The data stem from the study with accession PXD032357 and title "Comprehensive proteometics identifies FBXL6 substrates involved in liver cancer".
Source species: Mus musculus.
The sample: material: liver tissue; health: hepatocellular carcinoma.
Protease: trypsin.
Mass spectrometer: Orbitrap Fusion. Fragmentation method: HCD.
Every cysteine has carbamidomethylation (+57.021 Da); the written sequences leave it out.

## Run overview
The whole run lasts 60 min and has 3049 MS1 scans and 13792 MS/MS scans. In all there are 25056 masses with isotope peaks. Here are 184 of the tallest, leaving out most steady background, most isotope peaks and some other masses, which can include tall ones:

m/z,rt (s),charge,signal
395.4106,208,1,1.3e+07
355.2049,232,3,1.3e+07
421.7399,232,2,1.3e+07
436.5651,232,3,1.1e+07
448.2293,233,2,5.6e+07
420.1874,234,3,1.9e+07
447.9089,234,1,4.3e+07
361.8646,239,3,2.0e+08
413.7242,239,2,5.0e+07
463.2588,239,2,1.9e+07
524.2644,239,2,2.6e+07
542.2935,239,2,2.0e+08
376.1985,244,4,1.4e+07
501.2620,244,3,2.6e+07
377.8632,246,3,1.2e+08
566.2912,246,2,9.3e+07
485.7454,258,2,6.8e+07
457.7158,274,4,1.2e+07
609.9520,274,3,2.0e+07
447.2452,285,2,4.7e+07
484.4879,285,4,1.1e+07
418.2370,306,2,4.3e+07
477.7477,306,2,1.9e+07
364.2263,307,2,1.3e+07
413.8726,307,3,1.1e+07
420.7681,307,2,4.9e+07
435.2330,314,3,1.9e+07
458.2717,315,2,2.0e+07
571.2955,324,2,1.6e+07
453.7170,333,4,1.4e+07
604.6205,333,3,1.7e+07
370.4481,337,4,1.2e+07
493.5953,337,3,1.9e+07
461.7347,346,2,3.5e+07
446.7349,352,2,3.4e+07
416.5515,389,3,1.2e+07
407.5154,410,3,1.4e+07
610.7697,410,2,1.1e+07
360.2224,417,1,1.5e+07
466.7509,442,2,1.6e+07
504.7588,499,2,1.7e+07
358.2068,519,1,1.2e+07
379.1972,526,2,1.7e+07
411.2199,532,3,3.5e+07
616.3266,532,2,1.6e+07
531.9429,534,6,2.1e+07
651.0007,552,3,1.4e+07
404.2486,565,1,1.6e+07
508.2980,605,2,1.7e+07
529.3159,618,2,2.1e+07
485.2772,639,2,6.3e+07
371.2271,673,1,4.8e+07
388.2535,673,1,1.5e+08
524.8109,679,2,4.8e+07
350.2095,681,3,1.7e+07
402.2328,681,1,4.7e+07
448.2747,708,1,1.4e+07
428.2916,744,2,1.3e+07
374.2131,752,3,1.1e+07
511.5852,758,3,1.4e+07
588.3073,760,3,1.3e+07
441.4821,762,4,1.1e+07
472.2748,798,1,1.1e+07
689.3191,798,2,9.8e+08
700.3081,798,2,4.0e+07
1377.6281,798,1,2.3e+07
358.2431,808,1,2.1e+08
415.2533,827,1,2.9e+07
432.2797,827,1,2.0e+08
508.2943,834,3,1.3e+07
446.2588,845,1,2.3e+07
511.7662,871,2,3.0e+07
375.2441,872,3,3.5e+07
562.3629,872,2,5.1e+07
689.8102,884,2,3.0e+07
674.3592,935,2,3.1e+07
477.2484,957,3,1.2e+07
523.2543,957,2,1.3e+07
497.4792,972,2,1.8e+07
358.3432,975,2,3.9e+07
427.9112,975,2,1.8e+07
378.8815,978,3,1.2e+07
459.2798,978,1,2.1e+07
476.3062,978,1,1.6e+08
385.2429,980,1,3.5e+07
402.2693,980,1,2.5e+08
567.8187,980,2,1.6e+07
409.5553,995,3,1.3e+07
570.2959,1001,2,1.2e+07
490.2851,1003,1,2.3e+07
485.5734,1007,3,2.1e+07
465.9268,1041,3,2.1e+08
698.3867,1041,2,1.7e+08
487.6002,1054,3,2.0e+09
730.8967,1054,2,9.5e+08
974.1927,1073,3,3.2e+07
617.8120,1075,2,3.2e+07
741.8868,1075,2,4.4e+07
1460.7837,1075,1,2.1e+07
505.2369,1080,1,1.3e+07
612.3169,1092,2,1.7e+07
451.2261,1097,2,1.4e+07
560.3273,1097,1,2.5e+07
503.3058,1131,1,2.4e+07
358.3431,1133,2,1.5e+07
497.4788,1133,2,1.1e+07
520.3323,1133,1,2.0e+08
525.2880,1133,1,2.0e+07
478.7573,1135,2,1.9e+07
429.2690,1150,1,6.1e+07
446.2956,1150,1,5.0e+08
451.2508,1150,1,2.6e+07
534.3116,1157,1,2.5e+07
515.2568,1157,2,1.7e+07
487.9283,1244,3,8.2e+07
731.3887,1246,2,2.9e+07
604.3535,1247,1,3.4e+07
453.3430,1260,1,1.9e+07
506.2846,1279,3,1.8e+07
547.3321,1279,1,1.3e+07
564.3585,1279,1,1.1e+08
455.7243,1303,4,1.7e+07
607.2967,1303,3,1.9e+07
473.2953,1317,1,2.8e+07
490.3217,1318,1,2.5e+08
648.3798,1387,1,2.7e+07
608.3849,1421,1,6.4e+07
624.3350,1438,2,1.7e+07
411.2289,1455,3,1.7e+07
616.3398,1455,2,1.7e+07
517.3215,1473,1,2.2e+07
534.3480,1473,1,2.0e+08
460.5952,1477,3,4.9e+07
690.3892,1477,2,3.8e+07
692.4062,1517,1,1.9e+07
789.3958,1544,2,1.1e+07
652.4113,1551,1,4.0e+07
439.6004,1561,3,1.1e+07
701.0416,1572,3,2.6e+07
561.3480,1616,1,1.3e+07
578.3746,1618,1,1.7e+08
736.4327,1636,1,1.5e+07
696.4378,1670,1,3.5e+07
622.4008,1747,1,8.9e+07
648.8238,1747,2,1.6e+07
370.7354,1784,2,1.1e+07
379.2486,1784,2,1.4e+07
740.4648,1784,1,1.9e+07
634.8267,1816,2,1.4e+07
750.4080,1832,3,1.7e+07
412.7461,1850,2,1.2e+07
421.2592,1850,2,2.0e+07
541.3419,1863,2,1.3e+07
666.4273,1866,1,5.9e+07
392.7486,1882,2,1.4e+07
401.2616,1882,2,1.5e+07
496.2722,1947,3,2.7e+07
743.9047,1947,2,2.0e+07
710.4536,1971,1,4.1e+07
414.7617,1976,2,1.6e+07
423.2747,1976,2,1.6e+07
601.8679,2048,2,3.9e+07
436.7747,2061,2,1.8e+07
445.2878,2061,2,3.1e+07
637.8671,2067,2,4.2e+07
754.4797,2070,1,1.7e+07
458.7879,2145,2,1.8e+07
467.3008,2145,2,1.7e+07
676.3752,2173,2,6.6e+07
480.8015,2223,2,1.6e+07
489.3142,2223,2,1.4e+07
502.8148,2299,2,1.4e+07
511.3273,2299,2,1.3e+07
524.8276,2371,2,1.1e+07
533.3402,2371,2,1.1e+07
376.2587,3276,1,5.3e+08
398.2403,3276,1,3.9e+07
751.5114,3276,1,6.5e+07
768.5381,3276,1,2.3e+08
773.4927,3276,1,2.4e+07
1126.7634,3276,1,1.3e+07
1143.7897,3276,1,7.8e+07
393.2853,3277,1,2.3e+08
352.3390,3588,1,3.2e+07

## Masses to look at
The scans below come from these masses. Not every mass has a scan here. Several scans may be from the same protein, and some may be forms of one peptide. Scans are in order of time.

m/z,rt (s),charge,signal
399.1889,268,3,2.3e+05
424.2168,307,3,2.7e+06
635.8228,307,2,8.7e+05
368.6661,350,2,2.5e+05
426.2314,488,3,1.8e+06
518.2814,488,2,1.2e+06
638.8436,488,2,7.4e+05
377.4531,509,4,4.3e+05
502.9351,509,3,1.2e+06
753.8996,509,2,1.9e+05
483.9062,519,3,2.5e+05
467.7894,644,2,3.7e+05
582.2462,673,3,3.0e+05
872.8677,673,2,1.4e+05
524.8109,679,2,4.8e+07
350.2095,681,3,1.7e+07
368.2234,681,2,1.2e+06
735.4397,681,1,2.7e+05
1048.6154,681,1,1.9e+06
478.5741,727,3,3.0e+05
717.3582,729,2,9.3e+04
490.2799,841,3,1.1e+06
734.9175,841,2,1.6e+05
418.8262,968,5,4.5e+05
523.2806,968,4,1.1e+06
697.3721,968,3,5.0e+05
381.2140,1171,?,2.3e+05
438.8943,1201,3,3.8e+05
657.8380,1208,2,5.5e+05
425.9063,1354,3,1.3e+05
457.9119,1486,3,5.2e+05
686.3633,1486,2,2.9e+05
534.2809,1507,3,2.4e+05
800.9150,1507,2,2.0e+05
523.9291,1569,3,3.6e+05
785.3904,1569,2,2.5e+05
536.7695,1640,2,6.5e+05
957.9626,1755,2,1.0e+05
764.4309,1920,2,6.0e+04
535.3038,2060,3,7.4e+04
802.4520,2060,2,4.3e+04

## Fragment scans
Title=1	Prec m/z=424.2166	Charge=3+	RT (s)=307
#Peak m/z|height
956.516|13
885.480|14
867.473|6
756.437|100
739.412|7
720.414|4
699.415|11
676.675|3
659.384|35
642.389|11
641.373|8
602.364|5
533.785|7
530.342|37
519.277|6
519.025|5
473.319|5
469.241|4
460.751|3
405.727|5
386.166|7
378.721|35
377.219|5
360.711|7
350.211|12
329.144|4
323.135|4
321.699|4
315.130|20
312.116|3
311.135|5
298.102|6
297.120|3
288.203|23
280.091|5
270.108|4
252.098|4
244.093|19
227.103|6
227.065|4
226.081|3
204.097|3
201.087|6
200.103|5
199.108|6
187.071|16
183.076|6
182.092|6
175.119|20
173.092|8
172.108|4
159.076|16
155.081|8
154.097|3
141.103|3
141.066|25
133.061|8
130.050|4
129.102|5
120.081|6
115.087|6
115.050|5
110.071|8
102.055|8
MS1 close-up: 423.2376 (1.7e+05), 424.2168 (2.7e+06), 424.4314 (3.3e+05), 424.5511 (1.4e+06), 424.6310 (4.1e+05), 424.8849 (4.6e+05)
Peaks accounted for:
102.055	E immonium
159.076	a2
172.108	int. QA-CO
173.092	int. AE-CO
175.119	y1
183.076	int. AE-H2O
187.071	b2
199.108	int. EP-CO
200.103	int. QA
201.087	int. AE
227.103	int. EP
244.093	int. DQ
288.203	y2
297.120	b3-H2O
298.102	b3-NH3
311.135	int. QAE-H2O
315.130	b3
329.144	int. QAE
378.721	y5(2+)
386.166	b4
469.241	int. PEK(+114.04)
530.342	y3
533.785	y8-H2O(2+)
641.373	y4-H2O
659.384	y4
739.412	y5-NH3
756.437	y5
867.473	y6-H2O
885.480	y6
956.516	y7
Peptide matches:
#1 ADQAEPEK(+114.04)LR - 99%
Source protein: Proton-coupled zinc antiporter SLC30A1 (Slc30a1, Q60738)

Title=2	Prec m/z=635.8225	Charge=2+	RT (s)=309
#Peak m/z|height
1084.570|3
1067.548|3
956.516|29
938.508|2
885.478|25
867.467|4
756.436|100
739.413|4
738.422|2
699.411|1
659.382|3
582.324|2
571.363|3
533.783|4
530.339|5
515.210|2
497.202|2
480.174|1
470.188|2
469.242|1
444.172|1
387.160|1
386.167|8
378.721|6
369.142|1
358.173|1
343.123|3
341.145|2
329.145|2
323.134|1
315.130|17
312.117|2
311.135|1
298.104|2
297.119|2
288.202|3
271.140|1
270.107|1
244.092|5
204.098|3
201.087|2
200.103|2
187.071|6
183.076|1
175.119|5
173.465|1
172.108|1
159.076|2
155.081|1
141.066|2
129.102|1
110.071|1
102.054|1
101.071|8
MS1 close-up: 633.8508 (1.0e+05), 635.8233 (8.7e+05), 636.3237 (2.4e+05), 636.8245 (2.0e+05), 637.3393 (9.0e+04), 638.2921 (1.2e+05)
Same neutral mass as scan 1, in a different charge state and at about the same time. Recurring here: that scan's y1, y2, y3, y4, y5, y5(2+), y6 and y7.
Peaks accounted for:
101.071	Q immonium
102.054	E immonium
159.076	a2
172.108	int. QA-CO
175.119	y1
183.076	int. AE-H2O
187.071	b2
200.103	int. QA
201.087	int. AE
244.092	int. DQ
288.202	y2
297.119	b3-H2O
298.104	b3-NH3
311.135	int. QAE-H2O
315.130	b3
329.145	int. QAE
358.173	a4
369.142	b4-NH3
378.721	y5(2+)
386.167	b4
444.172	int. DQAE
469.242	int. PEK(+114.04)
497.202	b5-H2O
515.210	b5
530.339	y3
533.783	y8-H2O(2+)
582.324	int. PEK(+114.04)L
659.382	y4
738.422	y5-H2O
739.413	y5-NH3
756.436	y5
867.467	y6-H2O
885.478	y6
938.508	y7-H2O
956.516	y7
1067.548	y8-NH3
1084.570	y8
Peptide matches:
#1 ADQAEPEK(+114.04)LR - 99%
Source protein: Proton-coupled zinc antiporter SLC30A1 (Slc30a1, Q60738)

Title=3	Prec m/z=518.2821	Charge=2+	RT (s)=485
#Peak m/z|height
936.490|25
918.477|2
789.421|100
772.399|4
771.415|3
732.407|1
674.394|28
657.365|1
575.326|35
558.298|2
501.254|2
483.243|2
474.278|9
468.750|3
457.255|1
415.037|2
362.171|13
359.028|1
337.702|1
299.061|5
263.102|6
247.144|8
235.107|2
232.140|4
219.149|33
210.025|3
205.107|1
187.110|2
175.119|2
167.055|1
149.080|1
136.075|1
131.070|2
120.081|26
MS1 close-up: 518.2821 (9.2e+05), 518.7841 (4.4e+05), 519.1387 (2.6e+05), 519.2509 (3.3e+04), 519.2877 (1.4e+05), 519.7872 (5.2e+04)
Peaks accounted for:
120.081	F immonium
175.119	y1
219.149	a2
232.140	y2
235.107	int. FD-CO
247.144	b2
263.102	int. FD
337.702	y5(2+)
362.171	b3
457.255	y3-NH3
468.750	y7(2+)
474.278	y3
558.298	y4-NH3
575.326	y4
657.365	y5-NH3
674.394	y5
771.415	y6-H2O
772.399	y6-NH3
789.421	y6
918.477	y7-H2O
936.490	y7
Peptide matches:
#1 VFDVTK(+114.04)GR - 99%
Source protein: Membrane-associated progesterone receptor component 1 (Pgrmc1, O55022)

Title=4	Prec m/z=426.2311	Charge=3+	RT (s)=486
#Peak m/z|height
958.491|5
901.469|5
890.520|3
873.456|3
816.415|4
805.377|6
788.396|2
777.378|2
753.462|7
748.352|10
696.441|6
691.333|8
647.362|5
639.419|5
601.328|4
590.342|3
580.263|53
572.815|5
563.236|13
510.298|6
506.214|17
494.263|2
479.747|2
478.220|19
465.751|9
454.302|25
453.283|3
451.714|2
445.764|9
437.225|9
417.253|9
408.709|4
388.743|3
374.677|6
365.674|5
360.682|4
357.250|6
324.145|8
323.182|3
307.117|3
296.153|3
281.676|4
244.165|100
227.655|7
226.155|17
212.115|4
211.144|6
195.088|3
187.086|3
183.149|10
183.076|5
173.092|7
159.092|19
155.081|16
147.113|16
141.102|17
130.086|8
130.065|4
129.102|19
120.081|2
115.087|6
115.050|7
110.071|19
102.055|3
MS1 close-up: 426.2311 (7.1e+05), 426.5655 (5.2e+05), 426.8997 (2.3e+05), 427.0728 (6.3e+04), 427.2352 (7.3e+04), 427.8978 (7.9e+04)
Peaks accounted for:
102.055	a1
110.071	H immonium
129.102	y1-H2O
130.086	y1-NH3
147.113	y1
159.092	W immonium
173.092	a2
183.076	b2-H2O
183.149	int. PL-CO
195.088	int. HG
211.144	int. PL
226.155	y2-H2O
227.655	y4(2+)
244.165	y2
296.153	int. WH-CO
324.145	int. WH
357.250	y3
437.225	int. HGK(+114.04)
445.764	y7(2+)
451.714	b7-H2O(2+)
453.283	int. K(+114.04)PL
454.302	y4
506.214	b4-H2O
563.236	b5-H2O
696.441	y5
753.462	y6
805.377	b6-H2O
890.520	y7
Peptide matches:
#1 EAWHGK(+114.04)PLPK - 99%
Source protein: Transketolase (Tkt, P40142)

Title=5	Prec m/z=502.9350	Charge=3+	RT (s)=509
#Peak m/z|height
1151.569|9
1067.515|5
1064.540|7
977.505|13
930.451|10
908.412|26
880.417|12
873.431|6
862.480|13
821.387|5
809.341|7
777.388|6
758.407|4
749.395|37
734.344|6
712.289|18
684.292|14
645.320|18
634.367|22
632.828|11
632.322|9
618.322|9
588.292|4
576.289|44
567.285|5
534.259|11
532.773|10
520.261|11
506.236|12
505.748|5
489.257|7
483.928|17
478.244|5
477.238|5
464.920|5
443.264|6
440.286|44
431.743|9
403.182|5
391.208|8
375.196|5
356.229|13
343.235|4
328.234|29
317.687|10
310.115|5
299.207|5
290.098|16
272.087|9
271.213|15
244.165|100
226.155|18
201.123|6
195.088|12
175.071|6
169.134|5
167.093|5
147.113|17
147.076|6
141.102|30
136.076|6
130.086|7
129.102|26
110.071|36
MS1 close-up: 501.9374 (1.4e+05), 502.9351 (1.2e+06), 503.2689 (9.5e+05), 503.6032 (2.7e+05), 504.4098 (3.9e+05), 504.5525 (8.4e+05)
Peaks accounted for:
110.071	H immonium
129.102	y1-H2O
130.086	y1-NH3
147.076	int. SS-CO
147.113	y1
167.093	int. GH-CO
175.071	int. SS
195.088	int. GH
201.123	int. IS
226.155	y2-H2O
244.165	y2
272.087	int. SSD-H2O
290.098	int. SSD
310.115	int. DGH
317.687	y6(2+)
328.234	a2
343.235	y3
356.229	b2
391.208	int. GHPV
403.182	int. ISSD
431.743	y8(2+)
440.286	y4
443.264	b3
489.257	y9(2+)
532.773	y10(2+)
534.259	b9(2+)
567.285	y11-H2O(2+)
576.289	y11(2+)
632.322	b11(2+)
632.828	y12(2+)
634.367	y6
645.320	b5
749.395	y7
758.407	b6
862.480	y8
873.431	b7
930.451	b8
977.505	y9
1064.540	y10
1067.515	b9
1151.569	y11
Peptide matches:
#1 K(+114.04)ISSDLDGHPVPK - 99%
Source protein: Transketolase (Tkt, P40142)

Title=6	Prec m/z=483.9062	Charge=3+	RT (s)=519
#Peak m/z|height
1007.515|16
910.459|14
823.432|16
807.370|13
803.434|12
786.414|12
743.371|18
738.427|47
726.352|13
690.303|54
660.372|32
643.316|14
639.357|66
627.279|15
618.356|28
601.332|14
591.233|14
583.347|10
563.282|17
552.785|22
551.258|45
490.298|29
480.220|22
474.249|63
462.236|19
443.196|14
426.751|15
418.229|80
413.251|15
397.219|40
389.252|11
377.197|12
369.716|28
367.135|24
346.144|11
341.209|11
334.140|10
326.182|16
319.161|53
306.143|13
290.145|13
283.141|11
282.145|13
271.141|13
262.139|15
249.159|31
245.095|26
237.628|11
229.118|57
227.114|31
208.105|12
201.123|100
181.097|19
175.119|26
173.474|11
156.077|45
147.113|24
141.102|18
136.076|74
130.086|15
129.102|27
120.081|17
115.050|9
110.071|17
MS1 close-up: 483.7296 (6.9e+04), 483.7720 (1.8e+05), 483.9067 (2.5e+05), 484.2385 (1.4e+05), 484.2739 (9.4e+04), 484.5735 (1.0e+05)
Peaks accounted for:
129.102	y1-H2O
130.086	y1-NH3
136.076	Y immonium
147.113	y1
181.097	b2-CH4SO
245.095	b2
262.139	y2
282.145	b3-CH4SO
319.161	y3
346.144	b3
418.229	y4
443.196	b4
552.785	y9(2+)
563.282	b6-CH4SO
627.279	b6
643.316	y11-NH3(2+)
660.372	y5
786.414	int. PPSYK(+114.04)V
823.432	y6
910.459	y7
1007.515	y8
Peptide matches:
#1 M(+15.99)PTPPSYK(+114.04)VGDK - 99%
Source protein: Transketolase (Tkt, P40142)

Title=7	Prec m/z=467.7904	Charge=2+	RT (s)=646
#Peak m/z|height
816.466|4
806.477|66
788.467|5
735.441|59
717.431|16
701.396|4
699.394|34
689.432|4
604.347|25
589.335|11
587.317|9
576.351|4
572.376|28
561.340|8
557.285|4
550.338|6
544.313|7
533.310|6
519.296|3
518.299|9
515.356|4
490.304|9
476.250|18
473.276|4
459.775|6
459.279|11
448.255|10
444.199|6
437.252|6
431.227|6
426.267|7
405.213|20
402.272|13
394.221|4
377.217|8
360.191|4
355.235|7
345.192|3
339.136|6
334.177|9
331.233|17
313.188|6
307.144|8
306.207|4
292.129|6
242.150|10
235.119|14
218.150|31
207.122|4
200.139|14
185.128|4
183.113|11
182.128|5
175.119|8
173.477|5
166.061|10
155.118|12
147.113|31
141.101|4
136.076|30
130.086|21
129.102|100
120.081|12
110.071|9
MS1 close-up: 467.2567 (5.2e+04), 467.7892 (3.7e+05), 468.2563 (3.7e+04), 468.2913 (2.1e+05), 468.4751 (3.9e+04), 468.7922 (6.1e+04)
Peaks accounted for:
129.102	y1-H2O
130.086	y1-NH3
136.076	Y immonium
147.113	y1
182.128	b2-H2O
183.113	b2-NH3
185.128	int. LA
200.139	b2
218.150	y2
242.150	int. GLA
292.129	int. AYG
331.233	y3
334.177	int. YGL
345.192	b3-H2O
355.235	int. GLAL
402.272	y4
405.213	int. AYGL
459.279	precursor-NH3(2+)
515.356	y5
533.310	b5
572.376	y6
576.351	a6
587.317	b6-NH3
604.347	b6
689.432	a7
717.431	b7
735.441	y7
788.467	b8
806.477	y8
Peptide matches:
#1 KAYGLALAK - 99%
Source protein: Transketolase (Tkt, P40142)

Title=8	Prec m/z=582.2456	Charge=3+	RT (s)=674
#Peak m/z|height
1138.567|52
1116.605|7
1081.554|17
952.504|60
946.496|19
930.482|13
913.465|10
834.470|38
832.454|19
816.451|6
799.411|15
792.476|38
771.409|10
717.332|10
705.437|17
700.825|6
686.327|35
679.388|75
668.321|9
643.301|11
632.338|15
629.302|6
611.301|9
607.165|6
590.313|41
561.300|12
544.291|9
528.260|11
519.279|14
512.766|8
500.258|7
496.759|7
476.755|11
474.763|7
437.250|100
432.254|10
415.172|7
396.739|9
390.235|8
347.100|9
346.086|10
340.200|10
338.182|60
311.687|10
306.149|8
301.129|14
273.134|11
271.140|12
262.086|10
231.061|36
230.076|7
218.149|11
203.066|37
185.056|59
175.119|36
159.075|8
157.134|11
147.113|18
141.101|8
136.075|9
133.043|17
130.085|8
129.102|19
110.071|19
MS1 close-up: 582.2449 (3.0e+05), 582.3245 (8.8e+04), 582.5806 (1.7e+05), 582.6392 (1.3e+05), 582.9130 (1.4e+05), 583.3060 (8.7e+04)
Peaks accounted for:
133.043	C(cam) immonium
136.075	Y immonium
175.119	y1
203.066	a2
230.076	int. DN
231.061	b2
262.086	int. NM(+15.99)
338.182	y2
340.200	y4(2+)
346.086	b3
347.100	int. GEC
396.739	y5(2+)
437.250	y3
476.755	y6(2+)
607.165	b5
643.301	y9(2+)
679.388	y4
792.476	y5
952.504	y6
1081.554	y7
1138.567	y8
Peptide matches:
#1 DDDNM(+15.99)GECLK(+114.04)VYR - 99%
Source protein: Immunity-related GTPase family M protein 1 (Irgm1, Q60766)

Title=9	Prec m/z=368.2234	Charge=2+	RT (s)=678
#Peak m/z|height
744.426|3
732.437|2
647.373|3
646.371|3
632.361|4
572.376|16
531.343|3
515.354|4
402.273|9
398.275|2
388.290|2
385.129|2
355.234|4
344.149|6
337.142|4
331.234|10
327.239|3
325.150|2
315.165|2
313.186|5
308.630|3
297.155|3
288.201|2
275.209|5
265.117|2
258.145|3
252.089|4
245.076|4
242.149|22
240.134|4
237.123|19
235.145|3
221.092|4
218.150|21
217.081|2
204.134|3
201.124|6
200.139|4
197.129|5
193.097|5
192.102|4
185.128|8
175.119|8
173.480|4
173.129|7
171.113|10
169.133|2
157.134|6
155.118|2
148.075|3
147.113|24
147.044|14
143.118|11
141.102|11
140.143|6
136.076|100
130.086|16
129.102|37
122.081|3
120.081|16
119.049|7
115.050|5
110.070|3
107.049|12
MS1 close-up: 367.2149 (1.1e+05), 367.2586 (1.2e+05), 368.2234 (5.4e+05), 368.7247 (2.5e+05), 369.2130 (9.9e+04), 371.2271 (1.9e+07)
Against scan 7, this peptide measures about 199.13 Da lighter. The peaks in common include scan 7's y1, y2, y3, y4, y5 and y6.
Peaks accounted for:
129.102	y1-H2O
130.086	y1-NH3
136.076	Y immonium
143.118	int. GL-CO
147.113	y1
157.134	int. LA-CO
171.113	int. GL
185.128	int. LA
193.097	a2
200.139	y2-H2O
201.124	y2-NH3
218.150	y2
221.092	b2
242.149	int. GLA
331.234	y3
355.234	int. GLAL
402.273	y4
515.354	y5
572.376	y6
Peptide matches:
#1 YGLALAK - 99%
Source protein: Transketolase (Tkt, P40142) (or a close relative)

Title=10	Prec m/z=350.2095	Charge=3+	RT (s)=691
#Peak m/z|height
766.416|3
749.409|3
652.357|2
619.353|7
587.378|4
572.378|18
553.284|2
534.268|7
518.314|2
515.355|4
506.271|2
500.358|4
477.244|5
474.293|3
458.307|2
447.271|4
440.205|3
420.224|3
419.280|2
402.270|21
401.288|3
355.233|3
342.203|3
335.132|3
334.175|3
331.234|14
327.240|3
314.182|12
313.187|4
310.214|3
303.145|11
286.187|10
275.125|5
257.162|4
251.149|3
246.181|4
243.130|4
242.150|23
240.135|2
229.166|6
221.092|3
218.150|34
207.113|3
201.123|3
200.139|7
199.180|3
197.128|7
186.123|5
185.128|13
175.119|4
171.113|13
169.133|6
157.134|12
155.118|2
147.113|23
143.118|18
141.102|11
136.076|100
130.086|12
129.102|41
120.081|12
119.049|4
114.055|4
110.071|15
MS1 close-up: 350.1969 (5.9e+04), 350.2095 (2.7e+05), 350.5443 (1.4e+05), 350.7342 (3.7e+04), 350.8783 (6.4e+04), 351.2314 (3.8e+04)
Relative to scan 7, the neutral mass is about 114.04 Da heavier. Shared peaks include scan 7's y1, y2, y3, y4, y5 and y6. Shifted by that mass: scan 7's b2 to 314.182.
Peaks accounted for:
129.102	y1-H2O
130.086	y1-NH3
136.076	Y immonium
143.118	int. GL-CO
147.113	y1
157.134	int. LA-CO
171.113	int. GL
185.128	int. LA
200.139	y2-H2O
201.123	y2-NH3
218.150	y2
221.092	int. YG
242.150	int. GLA
286.187	a2
314.182	b2
331.234	y3
334.175	int. YGL
355.233	int. GLAL
402.270	y4
477.244	b3
506.271	a4
515.355	y5
534.268	b4
572.378	y6
Peptide matches:
#1 K(+114.04)AYGLALAK - 99%
Source protein: Transketolase (Tkt, P40142)

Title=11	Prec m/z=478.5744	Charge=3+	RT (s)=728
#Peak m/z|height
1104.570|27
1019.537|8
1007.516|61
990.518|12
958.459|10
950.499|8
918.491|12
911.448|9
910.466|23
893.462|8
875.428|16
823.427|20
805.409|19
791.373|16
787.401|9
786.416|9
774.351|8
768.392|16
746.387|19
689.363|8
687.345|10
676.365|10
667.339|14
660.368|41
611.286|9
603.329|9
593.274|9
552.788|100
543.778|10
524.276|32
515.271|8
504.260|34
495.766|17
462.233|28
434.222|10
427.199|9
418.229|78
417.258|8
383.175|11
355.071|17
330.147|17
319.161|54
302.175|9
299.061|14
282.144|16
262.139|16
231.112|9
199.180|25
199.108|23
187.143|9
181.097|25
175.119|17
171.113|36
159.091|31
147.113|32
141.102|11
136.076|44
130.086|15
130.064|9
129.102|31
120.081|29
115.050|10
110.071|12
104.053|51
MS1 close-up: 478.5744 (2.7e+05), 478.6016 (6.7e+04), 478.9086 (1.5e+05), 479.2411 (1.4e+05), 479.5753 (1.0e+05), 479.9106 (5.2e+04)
Compared with scan 6, this peptide measures about 16.00 Da lighter. Recurring here: that scan's y2, y3, y4, y5, y6, y7, y8 and y9(2+). Moved by the same mass: scan 6's b3 to 330.147, b4 to 427.199, b6 to 611.286.
Peaks accounted for:
104.053	M immonium
129.102	y1-H2O
130.086	y1-NH3
136.076	Y immonium
147.113	y1
171.113	int. PT-CO
181.097	int. PT-H2O
199.108	int. PT
262.139	y2
282.144	int. PPS
319.161	y3
330.147	b3
418.229	y4
427.199	b4
504.260	y8(2+)
543.778	y9-H2O(2+)
552.788	y9(2+)
593.274	b6-H2O
611.286	b6
660.368	y5
687.345	int. PPSYK(+114.04)
689.363	int. PSYK(+114.04)V
746.387	int. PSYK(+114.04)VG
774.351	b7
786.416	int. PPSYK(+114.04)V
823.427	y6
910.466	y7
1007.516	y8
1104.570	y9
Peptide matches:
#1 MPTPPSYK(+114.04)VGDK - 99%
Source protein: Transketolase (Tkt, P40142)

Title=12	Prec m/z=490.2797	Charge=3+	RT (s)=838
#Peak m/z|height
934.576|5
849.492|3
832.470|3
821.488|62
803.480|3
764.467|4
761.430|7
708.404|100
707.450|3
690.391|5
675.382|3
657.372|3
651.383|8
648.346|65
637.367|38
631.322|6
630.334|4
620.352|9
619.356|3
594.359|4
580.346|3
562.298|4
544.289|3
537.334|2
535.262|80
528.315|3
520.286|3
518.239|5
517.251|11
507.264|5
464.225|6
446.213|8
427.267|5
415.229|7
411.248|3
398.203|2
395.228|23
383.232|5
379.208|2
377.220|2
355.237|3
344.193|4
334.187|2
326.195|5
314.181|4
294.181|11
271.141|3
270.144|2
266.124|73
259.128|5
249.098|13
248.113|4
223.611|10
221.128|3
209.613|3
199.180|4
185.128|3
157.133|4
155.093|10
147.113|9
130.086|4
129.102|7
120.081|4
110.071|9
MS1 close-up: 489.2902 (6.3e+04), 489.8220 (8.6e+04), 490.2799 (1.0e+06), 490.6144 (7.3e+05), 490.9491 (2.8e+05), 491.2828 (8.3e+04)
Peaks accounted for:
110.071	H immonium
120.081	F immonium
129.102	y1-H2O
130.086	y1-NH3
147.113	y1
157.133	int. AI-CO
185.128	int. AI
223.611	b4-H2O(2+)
248.113	b2-H2O
249.098	b2-NH3
259.128	b5-H2O(2+)
266.124	b2
270.144	int. PTA
294.181	y2
314.181	int. AK(+114.04)
344.193	int. K(+114.04)T
377.220	y3-H2O
383.232	int. PTAI
395.228	y3
398.203	int. QPTA
411.248	y6(2+)
415.229	int. AK(+114.04)T
427.267	int. IAK(+114.04)
446.213	b4-H2O
464.225	b4
507.264	a5
517.251	b5-H2O
518.239	b5-NH3
528.315	int. IAK(+114.04)T
535.262	b5
562.298	int. AK(+114.04)TF
619.356	y4-H2O
620.352	a6
630.334	b6-H2O
631.322	b6-NH3
637.367	y4
648.346	b6
690.391	y5-H2O
708.404	y5
761.430	b7
803.480	y6-H2O
821.488	y6
832.470	b8
934.576	y7
Peptide matches:
#1 HQPTAIIAK(+114.04)TFK - 99%
Source protein: Transketolase (Tkt, P40142)

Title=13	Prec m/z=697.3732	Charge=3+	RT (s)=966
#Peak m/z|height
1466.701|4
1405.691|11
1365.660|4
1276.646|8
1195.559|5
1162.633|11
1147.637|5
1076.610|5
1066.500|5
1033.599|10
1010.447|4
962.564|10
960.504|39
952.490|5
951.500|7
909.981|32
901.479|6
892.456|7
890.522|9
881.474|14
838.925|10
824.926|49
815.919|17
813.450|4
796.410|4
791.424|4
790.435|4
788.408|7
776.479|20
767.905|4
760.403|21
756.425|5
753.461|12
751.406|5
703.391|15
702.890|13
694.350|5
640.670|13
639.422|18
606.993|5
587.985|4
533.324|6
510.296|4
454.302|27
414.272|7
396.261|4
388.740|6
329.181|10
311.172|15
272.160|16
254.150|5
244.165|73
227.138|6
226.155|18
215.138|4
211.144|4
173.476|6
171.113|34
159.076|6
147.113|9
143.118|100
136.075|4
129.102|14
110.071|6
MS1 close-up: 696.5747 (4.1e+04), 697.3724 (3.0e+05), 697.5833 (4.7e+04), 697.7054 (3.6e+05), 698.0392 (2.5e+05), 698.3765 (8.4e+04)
Compared with scan 4, the neutral mass is about 813.43 Da heavier. Recurring here: scan 4's y1, y2 and y4.
Peaks accounted for:
110.071	H immonium
129.102	y1-H2O
143.118	a2
147.113	y1
159.076	int. TG
171.113	b2
211.144	int. PL
215.138	int. IT
226.155	y2-H2O
227.138	y2-NH3
244.165	y2
254.150	b3-H2O
272.160	b3
311.172	b4-H2O
329.181	b4
388.740	y7(2+)
396.261	int. GKPL
454.302	y4
639.422	y6
640.670	y16(3+)
702.890	y11(2+)
703.391	y11(2+) iso1
751.406	y12-H2O(2+)
760.403	y12(2+)
776.479	y7
815.919	y13-H2O(2+)
824.926	y13(2+)
881.474	y14(2+)
909.981	y15(2+)
951.500	y16-H2O(2+)
960.504	y16(2+)
962.564	y8
1033.599	y9
1162.633	y10
Peptide matches:
#1 GITGIEDK(+114.04)EAWHGKPLPK - 99%
Source protein: Transketolase (Tkt, P40142)

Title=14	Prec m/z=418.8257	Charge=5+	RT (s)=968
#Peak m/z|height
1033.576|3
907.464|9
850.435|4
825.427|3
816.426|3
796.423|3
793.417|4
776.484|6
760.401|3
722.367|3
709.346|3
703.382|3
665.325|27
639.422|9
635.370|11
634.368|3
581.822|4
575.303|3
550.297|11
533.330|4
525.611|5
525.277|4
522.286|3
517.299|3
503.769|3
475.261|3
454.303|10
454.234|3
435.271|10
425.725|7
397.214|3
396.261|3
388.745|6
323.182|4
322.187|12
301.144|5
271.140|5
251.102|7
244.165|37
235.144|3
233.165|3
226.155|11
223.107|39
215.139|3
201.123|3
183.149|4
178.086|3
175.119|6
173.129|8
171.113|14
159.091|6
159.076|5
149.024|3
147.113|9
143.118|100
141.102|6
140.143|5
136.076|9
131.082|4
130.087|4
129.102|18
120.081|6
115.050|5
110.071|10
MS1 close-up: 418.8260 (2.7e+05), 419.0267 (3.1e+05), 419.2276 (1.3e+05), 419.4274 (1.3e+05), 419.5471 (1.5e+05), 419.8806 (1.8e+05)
Same neutral mass as scan 13, in a different charge state and at about the same time. Shared peaks include that scan's y1, y2, y4, y6, y7, y7(2+), y9 and y12(2+).
Peaks accounted for:
110.071	H immonium
129.102	y1-H2O
130.087	y1-NH3
131.082	int. TG-CO
143.118	a2
147.113	y1
159.076	int. TG
159.091	W immonium
171.113	b2
215.139	int. IT
226.155	y2-H2O
244.165	y2
323.182	int. HGK
388.745	y7(2+)
396.261	int. GKPL
454.303	y4
517.299	y9(2+)
581.822	y10(2+)
639.422	y6
760.401	y12(2+)
776.484	y7
816.426	y13-NH3(2+)
1033.576	y9
Peptide matches:
#1 GITGIEDK(+114.04)EAWHGKPLPK - 99%
Source protein: Transketolase (Tkt, P40142)

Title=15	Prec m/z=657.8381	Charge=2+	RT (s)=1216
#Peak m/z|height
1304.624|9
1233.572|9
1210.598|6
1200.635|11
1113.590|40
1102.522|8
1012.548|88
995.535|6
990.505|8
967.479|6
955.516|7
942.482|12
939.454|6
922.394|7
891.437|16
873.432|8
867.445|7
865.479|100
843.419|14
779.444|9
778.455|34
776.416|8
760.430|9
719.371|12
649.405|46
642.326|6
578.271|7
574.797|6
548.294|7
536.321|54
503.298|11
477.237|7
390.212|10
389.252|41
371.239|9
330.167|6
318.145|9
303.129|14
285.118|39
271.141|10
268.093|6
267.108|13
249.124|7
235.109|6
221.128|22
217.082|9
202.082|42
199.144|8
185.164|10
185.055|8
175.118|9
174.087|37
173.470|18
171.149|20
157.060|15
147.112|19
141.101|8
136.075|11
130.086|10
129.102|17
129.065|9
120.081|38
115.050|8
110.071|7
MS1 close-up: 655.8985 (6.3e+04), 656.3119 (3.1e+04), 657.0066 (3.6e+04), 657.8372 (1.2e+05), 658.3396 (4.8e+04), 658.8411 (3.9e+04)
Peaks accounted for:
120.081	F immonium
129.102	y1-H2O
130.086	y1-NH3
147.112	y1
174.087	a2
185.055	b2-NH3
202.082	b2
217.082	int. SE
221.128	int. TF-CO
235.109	int. FS
249.124	int. TF
285.118	b3-H2O
303.129	b3
330.167	int. SEL
371.239	y2-H2O
389.252	y2
390.212	int. FK(+114.04)
477.237	int. FSEL
503.298	int. LFK(+114.04)
536.321	y3
548.294	y8-H2O(2+)
649.405	y4
760.430	y5-H2O
778.455	y5
865.479	y6
995.535	y7-NH3
1012.548	y7
1113.590	y8
1200.635	y9
Peptide matches:
#1 NSTFSELFK(+114.04)K - 99%
Source protein: Transketolase (Tkt, P40142)

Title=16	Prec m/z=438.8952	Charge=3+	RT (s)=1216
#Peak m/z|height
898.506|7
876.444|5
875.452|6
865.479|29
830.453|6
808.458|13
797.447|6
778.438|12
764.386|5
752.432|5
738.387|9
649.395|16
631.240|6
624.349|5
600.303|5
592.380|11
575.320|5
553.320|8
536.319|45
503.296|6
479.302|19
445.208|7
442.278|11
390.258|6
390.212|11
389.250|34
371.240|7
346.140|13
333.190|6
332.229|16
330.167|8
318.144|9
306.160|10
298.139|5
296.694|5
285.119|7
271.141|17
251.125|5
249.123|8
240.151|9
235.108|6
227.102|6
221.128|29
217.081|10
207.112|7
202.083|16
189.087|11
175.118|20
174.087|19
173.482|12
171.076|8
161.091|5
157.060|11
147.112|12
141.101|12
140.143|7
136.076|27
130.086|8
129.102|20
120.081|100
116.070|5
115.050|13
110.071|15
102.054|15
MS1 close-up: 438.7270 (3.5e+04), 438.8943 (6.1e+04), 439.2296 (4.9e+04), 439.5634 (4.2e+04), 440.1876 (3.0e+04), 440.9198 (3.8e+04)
The same neutral mass as scan 15, at another charge and at about the same time. Shared peaks include scan 15's b2, y1, y2, y3, y4, y5 and y6.
Peaks accounted for:
102.054	E immonium
120.081	F immonium
129.102	y1-H2O
130.086	y1-NH3
147.112	y1
174.087	a2
202.083	b2
285.119	b3-H2O
330.167	int. SEL
371.240	y2-H2O
389.250	y2
503.296	int. LFK(+114.04)
536.319	y3
649.395	y4
778.438	y5
865.479	y6
Peptide matches:
#1 NSTFSELFK(+114.04)K - 99%
Source protein: Transketolase (Tkt, P40142)

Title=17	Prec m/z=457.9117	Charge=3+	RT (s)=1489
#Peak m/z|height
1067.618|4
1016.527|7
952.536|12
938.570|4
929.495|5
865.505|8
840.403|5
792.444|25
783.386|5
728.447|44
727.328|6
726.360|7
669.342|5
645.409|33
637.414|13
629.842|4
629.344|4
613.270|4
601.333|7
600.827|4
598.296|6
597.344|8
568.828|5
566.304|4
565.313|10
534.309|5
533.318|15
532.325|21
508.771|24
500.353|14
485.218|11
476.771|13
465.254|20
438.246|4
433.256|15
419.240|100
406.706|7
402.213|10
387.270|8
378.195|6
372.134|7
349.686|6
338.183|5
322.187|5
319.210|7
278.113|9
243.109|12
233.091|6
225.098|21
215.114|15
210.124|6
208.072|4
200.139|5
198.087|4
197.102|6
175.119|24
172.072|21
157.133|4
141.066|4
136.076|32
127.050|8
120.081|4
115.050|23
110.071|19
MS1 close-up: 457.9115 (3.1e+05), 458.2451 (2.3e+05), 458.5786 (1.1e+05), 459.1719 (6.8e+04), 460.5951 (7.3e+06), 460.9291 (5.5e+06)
Peaks accounted for:
110.071	H immonium
115.050	b2
120.081	F immonium
172.072	b3
175.119	y1
210.124	y3(2+)
215.114	a4
225.098	b4-H2O
243.109	b4
322.187	y2
338.183	b5-H2O
372.134	int. SHM(+15.99)
402.213	y3-NH3
419.240	y3
433.256	y7-CH4SO(2+)
465.254	y7(2+)
476.771	y8-CH4SO(2+)
485.218	int. ISHM(+15.99)
508.771	y8(2+)
532.325	y4
565.313	y9(2+)
568.828	y10-CH4SO(2+)
597.344	y11-CH4SO(2+)
600.827	y10(2+)
629.344	y11(2+)
629.842	y11(2+) iso1
645.409	y5
728.447	y6-CH4SO
792.444	y6
840.403	b9
865.505	y7-CH4SO
929.495	y7
952.536	y8-CH4SO
1016.527	y8
Peptide matches:
#1 GGGAISHM(+15.99)LLPFR - 99%
Source protein: Epimerase family protein SDR39U1 (Sdr39u1, Q5M8N4)

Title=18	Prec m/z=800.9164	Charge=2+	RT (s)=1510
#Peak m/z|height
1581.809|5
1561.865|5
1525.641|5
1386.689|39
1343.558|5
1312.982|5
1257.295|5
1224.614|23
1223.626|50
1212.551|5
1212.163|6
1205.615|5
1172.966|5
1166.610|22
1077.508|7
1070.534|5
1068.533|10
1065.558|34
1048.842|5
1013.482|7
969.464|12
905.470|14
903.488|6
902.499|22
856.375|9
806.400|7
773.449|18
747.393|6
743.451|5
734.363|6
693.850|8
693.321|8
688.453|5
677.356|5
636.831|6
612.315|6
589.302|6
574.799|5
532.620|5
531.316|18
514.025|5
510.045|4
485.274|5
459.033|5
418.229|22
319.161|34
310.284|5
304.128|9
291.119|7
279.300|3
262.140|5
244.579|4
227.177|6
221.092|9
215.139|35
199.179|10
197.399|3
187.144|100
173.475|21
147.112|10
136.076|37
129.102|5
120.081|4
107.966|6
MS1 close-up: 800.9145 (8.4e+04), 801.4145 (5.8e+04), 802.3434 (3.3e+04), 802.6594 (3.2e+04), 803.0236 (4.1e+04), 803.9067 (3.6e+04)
Peaks accounted for:
129.102	y1-H2O
136.076	Y immonium
147.112	y1
187.144	a2
215.139	b2
221.092	int. YG
262.140	y2
319.161	y3
418.229	y4
485.274	int. EK(+114.04)I
531.316	y5
574.799	y9-H2O(2+)
612.315	y10(2+)
693.850	y11(2+)
773.449	y6
902.499	y7
1065.558	y8
1166.610	y9
1205.615	y10-H2O
1223.626	y10
1386.689	y11
Peptide matches:
#1 TLYGTYEK(+114.04)IVGDK - 99%
Source protein: Immunity-related GTPase family M protein 1 (Irgm1, Q60766)

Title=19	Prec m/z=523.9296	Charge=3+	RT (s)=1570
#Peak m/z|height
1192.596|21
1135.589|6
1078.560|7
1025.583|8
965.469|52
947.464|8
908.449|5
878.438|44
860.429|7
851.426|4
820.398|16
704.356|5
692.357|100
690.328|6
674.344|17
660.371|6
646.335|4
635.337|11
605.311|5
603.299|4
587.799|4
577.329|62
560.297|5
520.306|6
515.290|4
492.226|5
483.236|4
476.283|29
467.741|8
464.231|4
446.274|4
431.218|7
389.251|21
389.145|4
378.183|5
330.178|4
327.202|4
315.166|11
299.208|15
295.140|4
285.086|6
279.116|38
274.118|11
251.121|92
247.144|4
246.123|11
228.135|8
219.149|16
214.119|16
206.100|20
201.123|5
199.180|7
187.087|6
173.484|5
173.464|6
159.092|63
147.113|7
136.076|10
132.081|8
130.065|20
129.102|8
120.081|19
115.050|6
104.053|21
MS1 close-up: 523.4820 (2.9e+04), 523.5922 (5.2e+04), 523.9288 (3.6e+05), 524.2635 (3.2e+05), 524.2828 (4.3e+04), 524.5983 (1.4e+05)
Peaks accounted for:
104.053	M immonium
115.050	int. GG
120.081	F immonium
129.102	y1-H2O
147.113	y1
159.092	W immonium
201.123	int. LS
214.119	int. VGG
219.149	int. FV-CO
228.135	int. GGL
246.123	int. SW-CO
247.144	int. FV
251.121	a2
274.118	int. SW
279.116	b2
315.166	int. GGLS
327.202	int. VGGL
330.178	int. SK(+114.04)
378.183	b3
389.145	int. SWD
389.251	y2
464.231	a5
476.283	y3
483.236	y7(2+)
492.226	b5
560.297	y4-NH3
577.329	y4
587.799	y10-H2O(2+)
605.311	b6
646.335	y11(2+)
947.464	y7-H2O
965.469	y7
1078.560	y8
1192.596	y10
Peptide matches:
#1 MFVGGLSWDTSK(+114.04)K - 99%
Source protein: Heterogeneous nuclear ribonucleoprotein A/B (Hnrnpab, Q99020)

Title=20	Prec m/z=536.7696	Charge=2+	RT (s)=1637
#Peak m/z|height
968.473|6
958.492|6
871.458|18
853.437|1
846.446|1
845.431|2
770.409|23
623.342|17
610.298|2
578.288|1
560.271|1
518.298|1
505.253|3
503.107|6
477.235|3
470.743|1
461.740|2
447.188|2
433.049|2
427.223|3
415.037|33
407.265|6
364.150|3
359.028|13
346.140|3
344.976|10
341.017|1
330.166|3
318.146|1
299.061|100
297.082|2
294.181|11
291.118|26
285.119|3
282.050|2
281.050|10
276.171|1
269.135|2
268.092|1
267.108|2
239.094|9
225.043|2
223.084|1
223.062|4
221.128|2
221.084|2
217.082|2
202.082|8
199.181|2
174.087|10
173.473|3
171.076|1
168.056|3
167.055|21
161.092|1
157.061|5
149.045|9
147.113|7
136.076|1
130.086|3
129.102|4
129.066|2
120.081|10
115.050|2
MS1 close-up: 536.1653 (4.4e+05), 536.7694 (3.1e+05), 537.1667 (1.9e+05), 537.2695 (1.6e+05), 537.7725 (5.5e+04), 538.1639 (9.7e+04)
Relative to scan 15, this peptide measures about 242.14 Da lighter. The peaks in common include that scan's b2 and y1. Shifted by that mass: scan 15's y3 to 294.181 (y2 here), y4 to 407.265 (y3 here), y6 to 623.342 (y5 here), y7 to 770.409 (y6 here), y8 to 871.458 (y7 here).
Peaks accounted for:
120.081	F immonium
129.102	y1-H2O
130.086	y1-NH3
147.113	y1
174.087	a2
202.082	b2
276.171	y2-H2O
285.119	b3-H2O
294.181	y2
330.166	int. SEL
346.140	int. FSE-H2O
364.150	int. FSE
407.265	y3
427.223	y7-H2O(2+)
470.743	y8-H2O(2+)
477.235	int. FSEL
518.298	y4-H2O
623.342	y5
770.409	y6
853.437	y7-H2O
871.458	y7
958.492	y8
Peptide matches:
#1 NSTFSELFK - 99%
Source protein: Transketolase (Tkt, P40142)

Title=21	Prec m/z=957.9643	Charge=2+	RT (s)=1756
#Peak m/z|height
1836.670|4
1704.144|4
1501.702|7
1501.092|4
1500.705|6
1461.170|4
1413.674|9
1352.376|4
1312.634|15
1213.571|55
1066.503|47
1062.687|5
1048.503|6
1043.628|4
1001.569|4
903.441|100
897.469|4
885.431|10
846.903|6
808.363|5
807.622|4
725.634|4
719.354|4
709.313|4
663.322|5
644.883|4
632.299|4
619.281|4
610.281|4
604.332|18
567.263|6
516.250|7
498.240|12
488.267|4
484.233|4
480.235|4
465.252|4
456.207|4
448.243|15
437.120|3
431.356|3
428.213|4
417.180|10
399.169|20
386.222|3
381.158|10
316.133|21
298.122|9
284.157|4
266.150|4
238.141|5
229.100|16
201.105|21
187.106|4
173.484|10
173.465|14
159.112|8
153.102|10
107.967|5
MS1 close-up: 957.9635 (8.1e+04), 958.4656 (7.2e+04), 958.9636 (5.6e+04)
Peaks accounted for:
159.112	a2
187.106	b2
201.105	int. PM-CO
229.100	int. PM
266.150	b3-H2O
284.157	b3
298.122	int. PMS-H2O
316.133	int. PMS
417.180	int. PMST
448.243	y4
456.207	int. PSDGV
516.250	int. PMSTV
604.332	y6
719.354	y7
885.431	y9-H2O
903.441	y9
1048.503	y10-H2O
1066.503	y10
1213.571	y11
1312.634	y12
1413.674	y13
1500.705	y14
1501.702	y14 iso1
Peptide matches:
#1 SVPMSTVFYPSDGVATEK - 99%
Source protein: Transketolase (Tkt, P40142)

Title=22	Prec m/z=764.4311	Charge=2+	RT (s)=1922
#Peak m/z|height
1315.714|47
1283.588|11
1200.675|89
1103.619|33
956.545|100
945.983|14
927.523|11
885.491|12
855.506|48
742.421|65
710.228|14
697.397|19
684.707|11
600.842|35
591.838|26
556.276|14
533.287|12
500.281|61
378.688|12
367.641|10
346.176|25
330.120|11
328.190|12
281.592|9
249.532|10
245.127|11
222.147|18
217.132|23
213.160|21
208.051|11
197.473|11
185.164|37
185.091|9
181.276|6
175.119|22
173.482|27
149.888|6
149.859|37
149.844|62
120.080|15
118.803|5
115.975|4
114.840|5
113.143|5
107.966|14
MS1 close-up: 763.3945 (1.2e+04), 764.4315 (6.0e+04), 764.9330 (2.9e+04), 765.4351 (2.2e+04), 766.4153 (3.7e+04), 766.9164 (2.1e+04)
Peaks accounted for:
120.080	F immonium
175.119	y1
185.164	a2
213.160	b2
217.132	int. PF-CO
245.127	int. PF
328.190	b3
346.176	int. PFT
500.281	y4
591.838	y9-H2O(2+)
600.842	y9(2+)
742.421	y5
855.506	y6
956.545	y7
1103.619	y8
1200.675	y9
1315.714	y10
Peptide matches:
#1 VLDPFTIK(+114.04)PLDR - 99%
Source protein: Transketolase (Tkt, P40142)

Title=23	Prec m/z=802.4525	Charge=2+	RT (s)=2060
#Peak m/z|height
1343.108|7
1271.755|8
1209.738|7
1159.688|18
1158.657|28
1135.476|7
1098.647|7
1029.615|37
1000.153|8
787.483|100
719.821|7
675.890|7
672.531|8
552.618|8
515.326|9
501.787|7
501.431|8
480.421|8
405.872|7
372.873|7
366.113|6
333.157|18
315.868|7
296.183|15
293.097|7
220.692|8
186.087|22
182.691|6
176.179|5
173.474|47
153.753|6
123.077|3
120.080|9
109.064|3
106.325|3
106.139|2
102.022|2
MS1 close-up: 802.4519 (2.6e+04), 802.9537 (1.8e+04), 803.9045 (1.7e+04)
Peaks accounted for:
120.080	F immonium
186.087	b2
333.157	b3
787.483	y7
1029.615	y8
1158.657	y9
1271.755	y10
Peptide matches:
#1 ANFLEK(+114.04)PVLGFVR - 90%
Source protein: Band 3 anion transport protein (Slc4a1, P04919)

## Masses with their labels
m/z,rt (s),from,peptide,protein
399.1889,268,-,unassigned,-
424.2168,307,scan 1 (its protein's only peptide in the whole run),ADQAEPEK(+114.04)LR,Slc30a1 (rests on one peptide)
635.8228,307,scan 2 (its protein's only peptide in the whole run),ADQAEPEK(+114.04)LR,Slc30a1 (rests on one peptide)
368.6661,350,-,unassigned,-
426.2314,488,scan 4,EAWHGK(+114.04)PLPK,Tkt
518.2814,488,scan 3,VFDVTK(+114.04)GR,Pgrmc1
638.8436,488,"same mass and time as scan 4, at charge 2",EAWHGK(+114.04)PLPK,Tkt
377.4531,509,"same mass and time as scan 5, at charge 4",K(+114.04)ISSDLDGHPVPK,Tkt
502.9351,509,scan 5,K(+114.04)ISSDLDGHPVPK,Tkt
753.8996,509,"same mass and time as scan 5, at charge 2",K(+114.04)ISSDLDGHPVPK,Tkt
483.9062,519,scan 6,M(+15.99)PTPPSYK(+114.04)VGDK,Tkt
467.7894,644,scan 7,KAYGLALAK,Tkt
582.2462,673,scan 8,DDDNM(+15.99)GECLK(+114.04)VYR,Irgm1
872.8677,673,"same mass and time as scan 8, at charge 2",DDDNM(+15.99)GECLK(+114.04)VYR,Irgm1
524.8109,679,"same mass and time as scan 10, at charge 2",K(+114.04)AYGLALAK,Tkt
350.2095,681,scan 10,K(+114.04)AYGLALAK,Tkt
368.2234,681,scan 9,YGLALAK,Tkt (or a close relative)
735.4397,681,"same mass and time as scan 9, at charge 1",YGLALAK,Tkt (or a close relative)
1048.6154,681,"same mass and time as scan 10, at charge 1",K(+114.04)AYGLALAK,Tkt
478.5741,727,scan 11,MPTPPSYK(+114.04)VGDK,Tkt
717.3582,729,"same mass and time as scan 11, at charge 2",MPTPPSYK(+114.04)VGDK,Tkt
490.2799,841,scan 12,HQPTAIIAK(+114.04)TFK,Tkt
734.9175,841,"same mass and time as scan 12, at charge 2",HQPTAIIAK(+114.04)TFK,Tkt
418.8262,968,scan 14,GITGIEDK(+114.04)EAWHGKPLPK,Tkt
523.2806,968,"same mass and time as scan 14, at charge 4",GITGIEDK(+114.04)EAWHGKPLPK,Tkt
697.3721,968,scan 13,GITGIEDK(+114.04)EAWHGKPLPK,Tkt
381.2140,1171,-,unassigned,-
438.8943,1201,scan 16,NSTFSELFK(+114.04)K,Tkt
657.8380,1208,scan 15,NSTFSELFK(+114.04)K,Tkt
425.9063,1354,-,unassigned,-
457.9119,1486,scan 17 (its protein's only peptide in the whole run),GGGAISHM(+15.99)LLPFR,Sdr39u1 (rests on one peptide)
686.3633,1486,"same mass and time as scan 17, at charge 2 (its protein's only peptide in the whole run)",GGGAISHM(+15.99)LLPFR,Sdr39u1 (rests on one peptide)
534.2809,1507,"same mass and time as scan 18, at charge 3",TLYGTYEK(+114.04)IVGDK,Irgm1
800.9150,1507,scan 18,TLYGTYEK(+114.04)IVGDK,Irgm1
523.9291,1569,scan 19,MFVGGLSWDTSK(+114.04)K,Hnrnpab
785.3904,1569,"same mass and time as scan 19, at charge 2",MFVGGLSWDTSK(+114.04)K,Hnrnpab
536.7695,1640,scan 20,NSTFSELFK,Tkt
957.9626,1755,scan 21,SVPMSTVFYPSDGVATEK,Tkt
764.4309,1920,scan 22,VLDPFTIK(+114.04)PLDR,Tkt
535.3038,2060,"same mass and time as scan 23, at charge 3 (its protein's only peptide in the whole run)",ANFLEK(+114.04)PVLGFVR,Slc4a1 (rests on one peptide)
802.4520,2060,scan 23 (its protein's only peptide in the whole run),ANFLEK(+114.04)PVLGFVR,Slc4a1 (rests on one peptide)

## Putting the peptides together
- Scans 4, 5, 6, 7, 9, 10, 11, 12, 13, 14, 15, 16, 20, 21 and 22: 11 peptides of Transketolase (Tkt, P40142). These scans cover residues 102-114, 233-244, 247-264, 303-314, 319-327, 344-353, 439-456 and 531-542 of its 623 residues. 1 of the peptides could also come from a close relative.
- Scans 8 and 18: 2 peptides of Immunity-related GTPase family M protein 1 (Irgm1, Q60766). These scans cover residues 263-275 and 296-308 of its 409 residues.